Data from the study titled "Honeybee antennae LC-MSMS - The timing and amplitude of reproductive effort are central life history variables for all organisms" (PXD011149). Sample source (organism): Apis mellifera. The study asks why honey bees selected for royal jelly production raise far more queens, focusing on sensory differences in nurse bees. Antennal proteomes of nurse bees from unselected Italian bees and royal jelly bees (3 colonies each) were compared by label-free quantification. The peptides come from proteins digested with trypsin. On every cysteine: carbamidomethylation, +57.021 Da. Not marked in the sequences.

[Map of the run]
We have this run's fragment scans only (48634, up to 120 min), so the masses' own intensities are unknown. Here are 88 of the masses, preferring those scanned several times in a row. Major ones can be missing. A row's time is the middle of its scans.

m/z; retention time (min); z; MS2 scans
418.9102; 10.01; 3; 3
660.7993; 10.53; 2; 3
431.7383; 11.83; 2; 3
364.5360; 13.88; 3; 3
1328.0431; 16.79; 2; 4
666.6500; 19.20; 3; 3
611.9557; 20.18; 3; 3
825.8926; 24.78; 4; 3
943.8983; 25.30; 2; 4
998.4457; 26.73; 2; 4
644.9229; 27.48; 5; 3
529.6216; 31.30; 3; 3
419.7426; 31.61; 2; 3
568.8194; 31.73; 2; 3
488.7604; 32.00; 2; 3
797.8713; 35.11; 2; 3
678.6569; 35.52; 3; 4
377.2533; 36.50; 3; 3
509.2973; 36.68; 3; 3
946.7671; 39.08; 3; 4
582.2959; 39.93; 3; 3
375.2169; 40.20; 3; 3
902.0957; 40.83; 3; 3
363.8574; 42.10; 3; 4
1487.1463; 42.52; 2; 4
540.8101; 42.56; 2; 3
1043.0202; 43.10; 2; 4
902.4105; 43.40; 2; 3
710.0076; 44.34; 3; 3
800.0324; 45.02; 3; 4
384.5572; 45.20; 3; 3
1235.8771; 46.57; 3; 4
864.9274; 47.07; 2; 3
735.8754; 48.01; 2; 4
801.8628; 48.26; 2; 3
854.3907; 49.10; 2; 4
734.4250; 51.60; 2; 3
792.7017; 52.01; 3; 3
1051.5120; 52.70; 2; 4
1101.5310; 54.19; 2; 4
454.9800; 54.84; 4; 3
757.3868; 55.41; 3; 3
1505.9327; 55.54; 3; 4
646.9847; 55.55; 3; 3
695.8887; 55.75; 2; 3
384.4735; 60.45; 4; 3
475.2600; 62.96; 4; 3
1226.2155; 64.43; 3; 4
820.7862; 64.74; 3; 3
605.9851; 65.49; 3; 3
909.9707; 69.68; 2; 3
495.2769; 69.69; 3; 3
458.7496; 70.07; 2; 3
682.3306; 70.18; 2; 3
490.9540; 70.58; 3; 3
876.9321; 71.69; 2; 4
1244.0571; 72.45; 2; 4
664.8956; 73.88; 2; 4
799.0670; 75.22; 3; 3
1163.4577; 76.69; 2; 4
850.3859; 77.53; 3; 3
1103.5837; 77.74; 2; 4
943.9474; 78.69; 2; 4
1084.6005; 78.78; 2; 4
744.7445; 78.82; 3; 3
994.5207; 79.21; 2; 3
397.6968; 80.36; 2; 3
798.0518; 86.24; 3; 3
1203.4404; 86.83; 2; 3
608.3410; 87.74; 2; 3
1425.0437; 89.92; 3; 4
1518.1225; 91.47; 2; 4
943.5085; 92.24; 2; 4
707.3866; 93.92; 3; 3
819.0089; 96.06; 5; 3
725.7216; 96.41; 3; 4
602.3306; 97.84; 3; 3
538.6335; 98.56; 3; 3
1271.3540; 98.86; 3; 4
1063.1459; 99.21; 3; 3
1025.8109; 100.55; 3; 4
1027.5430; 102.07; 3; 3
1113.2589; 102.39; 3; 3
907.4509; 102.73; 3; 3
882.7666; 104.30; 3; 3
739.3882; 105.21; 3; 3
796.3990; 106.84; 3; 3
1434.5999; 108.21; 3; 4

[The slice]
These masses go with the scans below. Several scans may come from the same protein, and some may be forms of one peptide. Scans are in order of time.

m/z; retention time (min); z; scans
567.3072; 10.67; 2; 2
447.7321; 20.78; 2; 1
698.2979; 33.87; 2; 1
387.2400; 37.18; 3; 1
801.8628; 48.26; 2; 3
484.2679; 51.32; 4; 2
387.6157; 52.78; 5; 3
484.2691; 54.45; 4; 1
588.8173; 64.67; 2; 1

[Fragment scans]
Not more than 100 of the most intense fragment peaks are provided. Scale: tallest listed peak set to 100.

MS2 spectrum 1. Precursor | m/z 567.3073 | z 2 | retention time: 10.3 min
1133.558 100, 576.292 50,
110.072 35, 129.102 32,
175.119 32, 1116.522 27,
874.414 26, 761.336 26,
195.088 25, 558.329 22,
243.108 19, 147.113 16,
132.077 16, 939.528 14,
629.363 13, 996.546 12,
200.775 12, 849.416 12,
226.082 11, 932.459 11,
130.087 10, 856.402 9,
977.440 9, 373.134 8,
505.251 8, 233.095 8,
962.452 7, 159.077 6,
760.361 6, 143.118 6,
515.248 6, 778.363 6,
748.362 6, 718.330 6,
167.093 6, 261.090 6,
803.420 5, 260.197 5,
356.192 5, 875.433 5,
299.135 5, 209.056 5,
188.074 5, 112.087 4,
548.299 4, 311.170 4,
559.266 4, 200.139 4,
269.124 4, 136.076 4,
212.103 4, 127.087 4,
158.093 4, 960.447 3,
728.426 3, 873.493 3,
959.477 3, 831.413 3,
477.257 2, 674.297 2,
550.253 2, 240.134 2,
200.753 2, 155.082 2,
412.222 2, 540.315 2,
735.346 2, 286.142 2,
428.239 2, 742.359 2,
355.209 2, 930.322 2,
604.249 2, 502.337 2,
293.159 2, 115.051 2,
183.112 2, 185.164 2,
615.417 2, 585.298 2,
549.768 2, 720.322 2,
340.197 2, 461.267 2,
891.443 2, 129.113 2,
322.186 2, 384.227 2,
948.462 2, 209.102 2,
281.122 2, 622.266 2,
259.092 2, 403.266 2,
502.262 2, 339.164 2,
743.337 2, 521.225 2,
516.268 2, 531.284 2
Candidate peptides:
* HGPNVAPSNLK | 0.99
What each peak is: 576.29 is b(6), 110.07 is imm H, 129.10 is y(1)-H2O, 874.41 is b(9), 195.09 is b(2), 558.33 is y(5), 147.11 is y(1), 939.53 is y(9), 629.36 is y(6), 996.55 is y(10), 130.09 is y(1)-NH3, 856.40 is b(9)-H2O, 505.25 is b(5), 760.36 is b(8), 167.09 is a(2), 260.20 is y(2), 299.14 is int(PSN), 311.17 is int(PNV), 559.27 is b(6)-NH3, 269.12 is int(GPN), 728.43 is y(7), 477.26 is a(5), 540.32 is y(5)-H2O, 742.36 is b(8)-H2O, 461.27 is y(4), 281.12 is int(PSN-H2O), 743.34 is b(8)-NH3

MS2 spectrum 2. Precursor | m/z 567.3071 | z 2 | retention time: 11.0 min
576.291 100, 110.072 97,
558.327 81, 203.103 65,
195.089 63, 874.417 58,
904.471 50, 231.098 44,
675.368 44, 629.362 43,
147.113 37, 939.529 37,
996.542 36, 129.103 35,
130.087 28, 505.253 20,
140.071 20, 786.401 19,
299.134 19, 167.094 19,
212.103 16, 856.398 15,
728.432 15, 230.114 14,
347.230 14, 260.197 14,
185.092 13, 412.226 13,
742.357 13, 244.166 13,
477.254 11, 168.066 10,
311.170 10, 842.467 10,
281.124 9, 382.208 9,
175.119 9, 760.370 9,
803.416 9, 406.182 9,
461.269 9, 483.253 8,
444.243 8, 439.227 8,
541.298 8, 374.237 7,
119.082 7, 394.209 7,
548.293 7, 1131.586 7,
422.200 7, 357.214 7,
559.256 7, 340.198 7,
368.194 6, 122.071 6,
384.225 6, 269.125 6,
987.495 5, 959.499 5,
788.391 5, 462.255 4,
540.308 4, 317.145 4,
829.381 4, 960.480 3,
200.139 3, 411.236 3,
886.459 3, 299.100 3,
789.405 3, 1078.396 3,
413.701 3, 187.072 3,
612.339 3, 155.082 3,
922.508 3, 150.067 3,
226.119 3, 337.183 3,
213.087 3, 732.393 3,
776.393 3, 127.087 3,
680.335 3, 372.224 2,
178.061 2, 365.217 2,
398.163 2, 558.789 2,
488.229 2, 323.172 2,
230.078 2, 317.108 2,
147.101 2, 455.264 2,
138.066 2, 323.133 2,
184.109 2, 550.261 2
Same precursor as scan 1. Recurring here: that scan's y(1), y(2), y(4), y(5), y(6), y(7), y(9) and y(10).
Candidate peptides:
* HGPNVAPSNLK | 0.99
What each peak is: 576.29 is b(6), 110.07 is imm H, 558.33 is y(5), 195.09 is b(2), 874.42 is b(9), 629.36 is y(6), 147.11 is y(1), 939.53 is y(9), 996.54 is y(10), 129.10 is y(1)-H2O, 130.09 is y(1)-NH3, 505.25 is b(5), 299.13 is int(PSN), 167.09 is a(2), 212.10 is int(PN), 856.40 is b(9)-H2O, 728.43 is y(7), 260.20 is y(2), 185.09 is int(PS), 742.36 is b(8)-H2O, 477.25 is a(5), 311.17 is int(PNV), 842.47 is y(8), 281.12 is int(PSN-H2O), 382.21 is int(PNVA), 760.37 is b(8), 406.18 is b(4), 461.27 is y(4), 444.24 is y(4)-NH3, 541.30 is y(5)-NH3, 374.24 is y(3), 548.29 is a(6), 357.21 is y(3)-NH3, 559.26 is b(6)-NH3, 368.19 is int(GPNV), 269.13 is int(GPN), 987.50 is b(10), 540.31 is y(5)-H2O, 612.34 is y(6)-NH3, 155.08 is int(GP), 922.51 is y(9)-NH3, 127.09 is int(GP-CO), 558.79 is precursor-NH3^2, 488.23 is b(5)-NH3, 184.11 is int(PN-CO)
Looks chimeric with: TETQVNDSLK/2 at m/z 567.79, with 231.10 is b(2), 347.23 is y(3), 462.26 is y(4), 675.37 is y(6), 904.47 is y(8)

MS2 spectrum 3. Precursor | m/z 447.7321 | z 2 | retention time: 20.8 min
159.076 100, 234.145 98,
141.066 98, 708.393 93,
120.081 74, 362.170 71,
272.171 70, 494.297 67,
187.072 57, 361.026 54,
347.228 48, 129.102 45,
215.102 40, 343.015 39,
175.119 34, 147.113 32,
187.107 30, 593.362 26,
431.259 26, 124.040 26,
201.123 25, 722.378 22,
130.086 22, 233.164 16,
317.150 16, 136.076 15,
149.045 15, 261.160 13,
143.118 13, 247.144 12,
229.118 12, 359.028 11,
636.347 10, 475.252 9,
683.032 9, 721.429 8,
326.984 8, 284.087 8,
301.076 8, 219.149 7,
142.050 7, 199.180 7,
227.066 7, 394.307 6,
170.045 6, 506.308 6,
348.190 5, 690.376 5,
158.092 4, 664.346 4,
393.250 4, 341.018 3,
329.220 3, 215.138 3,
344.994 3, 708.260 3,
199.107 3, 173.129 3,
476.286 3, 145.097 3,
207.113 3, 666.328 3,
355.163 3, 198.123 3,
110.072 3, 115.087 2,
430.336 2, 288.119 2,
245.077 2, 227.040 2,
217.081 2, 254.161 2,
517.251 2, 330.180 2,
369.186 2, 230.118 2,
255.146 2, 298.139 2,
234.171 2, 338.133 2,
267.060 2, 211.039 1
Candidate peptides:
* GEDVFLSK | 0.99
What each peak is: 159.08 is a(2), 234.15 is y(2), 708.39 is y(6), 120.08 is imm F, 362.17 is int(DVF), 494.30 is y(4), 187.07 is b(2), 347.23 is y(3), 129.10 is y(1)-H2O, 215.10 is int(DV), 147.11 is y(1), 187.11 is int(DV-CO), 593.36 is y(5), 201.12 is int(LS), 130.09 is y(1)-NH3, 233.16 is int(FL-CO), 261.16 is int(FL), 247.14 is int(VF), 475.25 is int(DVFL), 284.09 is b(3)-H2O, 219.15 is int(VF-CO), 227.07 is int(ED-H2O), 348.19 is int(FLS), 690.38 is y(6)-H2O, 329.22 is y(3)-H2O, 173.13 is int(LS-CO), 476.29 is y(4)-H2O, 245.08 is int(ED), 217.08 is int(ED-CO), 330.18 is int(FLS-H2O)

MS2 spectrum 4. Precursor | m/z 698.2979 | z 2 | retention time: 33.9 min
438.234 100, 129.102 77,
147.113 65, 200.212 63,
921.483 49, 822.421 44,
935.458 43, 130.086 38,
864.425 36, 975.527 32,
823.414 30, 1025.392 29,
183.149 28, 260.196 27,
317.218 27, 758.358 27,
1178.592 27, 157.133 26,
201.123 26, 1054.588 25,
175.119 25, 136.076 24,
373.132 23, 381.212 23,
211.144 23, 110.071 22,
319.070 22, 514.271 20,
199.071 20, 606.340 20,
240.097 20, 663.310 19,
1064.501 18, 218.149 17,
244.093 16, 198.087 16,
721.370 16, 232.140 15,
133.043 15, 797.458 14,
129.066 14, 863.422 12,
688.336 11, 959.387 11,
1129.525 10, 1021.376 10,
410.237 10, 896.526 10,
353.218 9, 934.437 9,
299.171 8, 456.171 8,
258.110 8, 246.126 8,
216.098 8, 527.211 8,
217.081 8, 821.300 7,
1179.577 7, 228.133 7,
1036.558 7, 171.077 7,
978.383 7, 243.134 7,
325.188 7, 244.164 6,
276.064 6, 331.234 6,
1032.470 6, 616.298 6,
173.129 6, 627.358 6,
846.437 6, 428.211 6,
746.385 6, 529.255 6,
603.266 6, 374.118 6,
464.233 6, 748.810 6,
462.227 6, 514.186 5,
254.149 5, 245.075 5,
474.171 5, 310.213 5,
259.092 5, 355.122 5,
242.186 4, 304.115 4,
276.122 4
Candidate peptides: unknown
A peptide near this m/z would explain some peaks: AINEEGESEPLVTDSSTIAK/3 at m/z 697.34, with 147.11 is y(1), 218.15 is y(2), 299.17 is b(3), 331.23 is y(3), 428.21 is b(4), 721.37 is y(7), 822.42 is y(8), 921.48 is y(9)

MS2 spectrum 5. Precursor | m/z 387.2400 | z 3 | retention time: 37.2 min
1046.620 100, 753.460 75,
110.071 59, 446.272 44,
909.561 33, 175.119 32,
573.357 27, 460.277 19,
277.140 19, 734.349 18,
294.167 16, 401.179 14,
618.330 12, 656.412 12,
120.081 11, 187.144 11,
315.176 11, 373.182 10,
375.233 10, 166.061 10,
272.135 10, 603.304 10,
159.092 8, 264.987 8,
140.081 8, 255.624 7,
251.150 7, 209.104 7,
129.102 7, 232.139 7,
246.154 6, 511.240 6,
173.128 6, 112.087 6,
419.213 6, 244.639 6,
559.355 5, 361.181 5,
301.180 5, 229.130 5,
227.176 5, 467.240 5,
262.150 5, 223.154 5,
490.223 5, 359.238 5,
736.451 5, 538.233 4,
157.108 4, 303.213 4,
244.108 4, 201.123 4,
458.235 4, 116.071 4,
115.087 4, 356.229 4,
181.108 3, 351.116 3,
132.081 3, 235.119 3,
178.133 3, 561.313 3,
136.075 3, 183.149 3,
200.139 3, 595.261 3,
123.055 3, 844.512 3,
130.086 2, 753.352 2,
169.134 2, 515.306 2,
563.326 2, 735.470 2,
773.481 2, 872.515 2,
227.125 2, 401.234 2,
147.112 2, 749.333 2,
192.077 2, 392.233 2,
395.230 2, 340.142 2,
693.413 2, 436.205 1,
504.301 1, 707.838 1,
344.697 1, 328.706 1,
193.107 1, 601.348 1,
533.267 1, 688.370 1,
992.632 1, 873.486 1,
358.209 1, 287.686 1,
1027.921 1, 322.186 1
Candidate peptides:
* IHRPPISLAR | 0.99
What each peak is: 1046.62 is y(9), 753.46 is y(7), 110.07 is imm H, 446.27 is y(4), 909.56 is y(8), 175.12 is y(1), 573.36 is a(5), 294.17 is int(HR), 656.41 is y(6), 251.15 is b(2), 246.15 is y(2), 173.13 is int(IS-CO), 112.09 is imm R-NH3, 559.36 is y(5), 301.18 is b(5)^2, 229.13 is y(2)-NH3, 223.15 is a(2), 359.24 is y(3), 157.11 is y(1)-H2O, 201.12 is int(IS), 515.31 is y(9)-NH3^2, 401.23 is b(7)^2, 392.23 is b(7)-H2O^2, 395.23 is int(PPIS), 504.30 is b(4), 328.71 is y(6)^2, 601.35 is b(5)

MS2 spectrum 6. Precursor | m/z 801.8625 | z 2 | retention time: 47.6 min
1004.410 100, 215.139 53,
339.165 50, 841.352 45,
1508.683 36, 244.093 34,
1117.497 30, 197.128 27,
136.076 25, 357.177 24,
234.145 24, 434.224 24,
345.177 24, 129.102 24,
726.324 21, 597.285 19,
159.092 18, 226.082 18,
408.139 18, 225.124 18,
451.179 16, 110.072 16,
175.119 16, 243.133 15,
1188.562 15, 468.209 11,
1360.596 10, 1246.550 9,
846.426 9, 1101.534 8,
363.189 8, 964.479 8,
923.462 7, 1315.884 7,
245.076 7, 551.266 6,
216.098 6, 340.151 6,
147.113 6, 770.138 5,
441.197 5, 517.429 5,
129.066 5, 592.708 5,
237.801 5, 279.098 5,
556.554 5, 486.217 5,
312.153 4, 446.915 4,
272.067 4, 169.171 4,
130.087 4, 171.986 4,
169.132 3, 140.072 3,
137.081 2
Candidate peptides:
* ELNELYDEYAESK | 0.99
What each peak is: 1004.41 is y(8), 215.14 is a(2), 339.17 is b(3)-H2O, 841.35 is y(7), 244.09 is int(NE), 1117.50 is y(9), 136.08 is imm Y, 357.18 is b(3), 234.15 is y(2), 434.22 is y(4), 345.18 is y(3)-H2O, 129.10 is y(1)-H2O, 726.32 is y(6), 597.29 is y(5), 226.08 is int(NE-H2O), 408.14 is int(YDE), 225.12 is b(2)-H2O, 451.18 is int(YAES), 243.13 is b(2), 468.21 is b(4)-H2O, 1360.60 is y(11), 1246.55 is y(10), 363.19 is y(3), 245.08 is int(DE), 216.10 is int(NE-CO), 340.15 is b(3)-NH3, 147.11 is y(1), 279.10 is int(YD), 486.22 is b(4), 130.09 is y(1)-NH3, 137.08 is imm Y isotope

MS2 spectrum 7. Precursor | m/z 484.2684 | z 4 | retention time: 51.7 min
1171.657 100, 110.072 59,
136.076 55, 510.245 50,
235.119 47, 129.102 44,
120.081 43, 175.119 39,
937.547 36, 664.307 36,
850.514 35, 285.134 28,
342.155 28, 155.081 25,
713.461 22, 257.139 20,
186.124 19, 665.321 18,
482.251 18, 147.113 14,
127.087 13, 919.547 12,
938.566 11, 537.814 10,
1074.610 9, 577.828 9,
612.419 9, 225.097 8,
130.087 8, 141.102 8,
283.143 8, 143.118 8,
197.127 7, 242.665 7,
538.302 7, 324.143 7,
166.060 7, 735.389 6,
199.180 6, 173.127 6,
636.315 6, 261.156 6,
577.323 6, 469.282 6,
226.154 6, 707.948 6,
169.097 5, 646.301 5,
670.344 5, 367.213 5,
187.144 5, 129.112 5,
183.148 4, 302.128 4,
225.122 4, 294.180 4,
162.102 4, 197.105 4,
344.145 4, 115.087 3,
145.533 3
Candidate peptides:
* HFGPAPGVPHSHTKPLVR | 0.99
What each peak is: 1171.66 is y(10), 110.07 is imm H, 510.25 is b(5), 235.12 is int(PH), 120.08 is imm F, 175.12 is y(1), 937.55 is y(8), 664.31 is b(7), 850.51 is y(7), 285.13 is b(2), 342.16 is b(3), 155.08 is int(GP), 713.46 is y(6), 257.14 is a(2), 482.25 is a(5), 127.09 is int(GP-CO), 919.55 is y(8)-H2O, 537.81 is y(9)^2, 1074.61 is y(9), 577.83 is y(10)-NH3^2, 612.42 is y(5), 225.10 is int(HS), 141.10 is int(PA-CO), 197.13 is int(VP), 242.67 is y(4)^2, 324.14 is b(3)-H2O, 577.32 is y(10)-H2O^2, 469.28 is y(8)^2, 226.15 is int(KP), 169.10 is int(PA), 646.30 is b(7)-H2O, 129.11 is imm R

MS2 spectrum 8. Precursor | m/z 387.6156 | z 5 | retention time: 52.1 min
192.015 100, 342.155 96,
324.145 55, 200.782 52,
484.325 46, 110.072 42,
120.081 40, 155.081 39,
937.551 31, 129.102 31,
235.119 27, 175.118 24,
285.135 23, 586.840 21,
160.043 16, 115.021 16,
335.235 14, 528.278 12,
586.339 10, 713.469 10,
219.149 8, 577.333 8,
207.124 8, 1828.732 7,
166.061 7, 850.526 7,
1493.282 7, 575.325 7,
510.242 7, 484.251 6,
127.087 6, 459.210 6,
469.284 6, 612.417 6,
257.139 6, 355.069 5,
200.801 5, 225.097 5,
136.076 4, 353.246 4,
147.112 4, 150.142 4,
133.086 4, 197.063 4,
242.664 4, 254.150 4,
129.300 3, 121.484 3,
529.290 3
The same neutral mass as scan 7, at another charge and at about the same time. Recurring here: that scan's b(5), y(1), y(4)^2, y(5), y(6), y(7), y(8) and y(8)^2.
Candidate peptides:
* HFGPAPGVPHSHTKPLVR | 0.99
What each peak is: 342.16 is b(3), 324.15 is b(3)-H2O, 484.33 is y(4), 110.07 is imm H, 120.08 is imm F, 155.08 is int(GP), 937.55 is y(8), 235.12 is int(PH), 175.12 is y(1), 285.14 is b(2), 586.34 is y(10)^2, 713.47 is y(6), 577.33 is y(10)-H2O^2, 207.12 is int(PH-CO), 850.53 is y(7), 510.24 is b(5), 484.25 is b(14)^3, 127.09 is int(GP-CO), 459.21 is int(PHSH), 469.28 is y(8)^2, 612.42 is y(5), 257.14 is a(2), 225.10 is int(HS), 242.66 is y(4)^2, 254.15 is int(PGV)

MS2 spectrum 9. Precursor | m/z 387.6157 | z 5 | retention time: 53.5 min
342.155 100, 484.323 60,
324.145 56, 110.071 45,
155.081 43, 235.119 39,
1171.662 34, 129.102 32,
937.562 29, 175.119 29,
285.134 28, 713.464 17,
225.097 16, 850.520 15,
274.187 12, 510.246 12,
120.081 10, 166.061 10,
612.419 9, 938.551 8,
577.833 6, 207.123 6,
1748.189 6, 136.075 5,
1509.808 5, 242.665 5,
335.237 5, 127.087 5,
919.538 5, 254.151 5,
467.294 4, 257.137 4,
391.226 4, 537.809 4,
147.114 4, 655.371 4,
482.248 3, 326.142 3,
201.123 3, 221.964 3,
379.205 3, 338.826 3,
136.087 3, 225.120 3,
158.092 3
Same precursor as scan 8. Recurring here: that scan's b(5), y(1), y(4), y(4)^2, y(5), y(6), y(7) and y(8).
Candidate peptides:
* HFGPAPGVPHSHTKPLVR | 0.99
What each peak is: 342.16 is b(3), 484.32 is y(4), 324.15 is b(3)-H2O, 110.07 is imm H, 155.08 is int(GP), 235.12 is int(PH), 1171.66 is y(10), 937.56 is y(8), 175.12 is y(1), 285.13 is b(2), 713.46 is y(6), 225.10 is int(HS), 850.52 is y(7), 274.19 is y(2), 510.25 is b(5), 120.08 is imm F, 612.42 is y(5), 207.12 is int(PH-CO), 242.67 is y(4)^2, 127.09 is int(GP-CO), 919.54 is y(8)-H2O, 254.15 is int(PGV), 467.29 is y(4)-NH3, 257.14 is a(2), 391.23 is y(10)^3, 537.81 is y(9)^2, 655.37 is y(12)-H2O^2, 482.25 is a(5), 158.09 is y(1)-NH3

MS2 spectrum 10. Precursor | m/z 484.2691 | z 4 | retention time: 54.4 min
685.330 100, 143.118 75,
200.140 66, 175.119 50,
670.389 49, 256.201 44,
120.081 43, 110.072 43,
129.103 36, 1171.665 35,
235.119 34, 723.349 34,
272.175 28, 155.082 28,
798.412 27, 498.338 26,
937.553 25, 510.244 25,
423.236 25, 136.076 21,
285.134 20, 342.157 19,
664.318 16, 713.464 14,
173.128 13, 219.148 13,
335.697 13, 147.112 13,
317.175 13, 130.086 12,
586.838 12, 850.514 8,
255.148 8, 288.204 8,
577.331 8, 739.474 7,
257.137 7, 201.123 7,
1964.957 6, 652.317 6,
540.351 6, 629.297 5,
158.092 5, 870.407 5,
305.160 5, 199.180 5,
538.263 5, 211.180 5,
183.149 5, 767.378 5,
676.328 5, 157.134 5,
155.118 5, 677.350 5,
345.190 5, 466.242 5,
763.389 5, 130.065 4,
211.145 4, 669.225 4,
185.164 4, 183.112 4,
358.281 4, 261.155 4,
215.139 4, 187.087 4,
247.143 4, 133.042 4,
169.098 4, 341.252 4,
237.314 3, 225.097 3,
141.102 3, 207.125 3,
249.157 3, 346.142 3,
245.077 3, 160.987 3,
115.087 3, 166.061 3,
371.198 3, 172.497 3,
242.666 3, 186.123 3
The same precursor as scan 7, but 3 min later. Recurring here: scan 7's b(5), b(7), y(1), y(4)^2, y(6), y(7), y(8) and y(10).
Candidate peptides:
* HFGPAPGVPHSHTKPLVR | 0.99
What each peak is: 175.12 is y(1), 120.08 is imm F, 110.07 is imm H, 1171.67 is y(10), 937.55 is y(8), 510.24 is b(5), 285.13 is b(2), 342.16 is b(3), 664.32 is b(7), 713.46 is y(6), 850.51 is y(7), 577.33 is y(10)-H2O^2, 257.14 is a(2), 158.09 is y(1)-NH3, 763.39 is b(8), 242.67 is y(4)^2

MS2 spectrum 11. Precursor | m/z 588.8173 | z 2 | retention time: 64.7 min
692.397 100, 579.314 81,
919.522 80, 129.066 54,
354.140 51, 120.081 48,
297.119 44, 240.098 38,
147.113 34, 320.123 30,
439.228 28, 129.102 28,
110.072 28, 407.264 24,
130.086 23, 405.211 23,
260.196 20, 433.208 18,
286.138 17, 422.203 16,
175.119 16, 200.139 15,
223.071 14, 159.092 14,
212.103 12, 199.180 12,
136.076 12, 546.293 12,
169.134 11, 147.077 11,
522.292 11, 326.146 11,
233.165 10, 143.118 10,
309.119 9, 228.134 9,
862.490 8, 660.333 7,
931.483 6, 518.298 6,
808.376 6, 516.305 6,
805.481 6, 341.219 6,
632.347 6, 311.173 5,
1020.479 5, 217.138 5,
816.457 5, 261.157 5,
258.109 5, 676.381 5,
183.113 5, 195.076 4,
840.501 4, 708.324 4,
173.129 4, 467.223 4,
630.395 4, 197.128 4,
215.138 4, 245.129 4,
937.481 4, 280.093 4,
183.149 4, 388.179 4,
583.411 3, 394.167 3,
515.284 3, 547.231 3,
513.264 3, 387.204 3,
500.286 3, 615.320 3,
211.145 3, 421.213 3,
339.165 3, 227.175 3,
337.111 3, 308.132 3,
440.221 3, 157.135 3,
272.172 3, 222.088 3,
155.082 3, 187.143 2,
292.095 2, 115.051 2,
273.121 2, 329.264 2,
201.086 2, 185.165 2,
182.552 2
Candidate peptides:
* EQGGILGDFIK | 0.99
What each peak is: 692.40 is y(6), 579.31 is y(5), 919.52 is y(9), 354.14 is b(4)-H2O, 120.08 is imm F, 297.12 is b(3)-H2O, 240.10 is b(2)-H2O, 147.11 is y(1), 320.12 is int(GDF), 129.10 is y(1)-H2O, 407.26 is y(3), 130.09 is y(1)-NH3, 260.20 is y(2), 433.21 is int(LGDF), 286.14 is int(LGD), 199.18 is int(IL-CO), 522.29 is y(4), 233.17 is int(FI-CO), 228.13 is int(GGI), 805.48 is y(7), 341.22 is int(GGIL), 261.16 is int(FI), 258.11 is b(2), 467.22 is b(5)-H2O, 515.28 is y(10)-H2O^2, 227.18 is int(IL), 115.05 is int(GG)

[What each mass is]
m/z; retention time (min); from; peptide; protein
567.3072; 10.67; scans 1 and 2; HGPNVAPSNLK; Gtpx1
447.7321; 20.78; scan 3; GEDVFLSK; Gtpx1
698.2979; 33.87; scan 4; unknown; -
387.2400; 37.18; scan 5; IHRPPISLAR; Large ribosomal subunit protein eL18 (A0A7M7GSV9)
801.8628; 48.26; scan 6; ELNELYDEYAESK; Gtpx1
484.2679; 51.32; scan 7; HFGPAPGVPHSHTKPLVR; Large ribosomal subunit protein eL18 (A0A7M7GSV9)
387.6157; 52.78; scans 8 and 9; HFGPAPGVPHSHTKPLVR; Large ribosomal subunit protein eL18 (A0A7M7GSV9)
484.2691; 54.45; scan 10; HFGPAPGVPHSHTKPLVR; Large ribosomal subunit protein eL18 (A0A7M7GSV9)
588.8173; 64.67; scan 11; EQGGILGDFIK; Gtpx1

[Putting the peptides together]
- Scans 1, 2, 3, 6 and 11: 4 peptides of Glutathione peroxidase (Gtpx1, A0A7M7H4M0). These scans cover residues 46-53, 77-89, 146-156 and 174-184 of its 191 residues.
- Scans 5, 7, 8, 9 and 10: 2 peptides of Large ribosomal subunit protein eL18 (102654426, A0A7M7GSV9). These scans cover residues 56-65 and 151-168 of its 188 residues.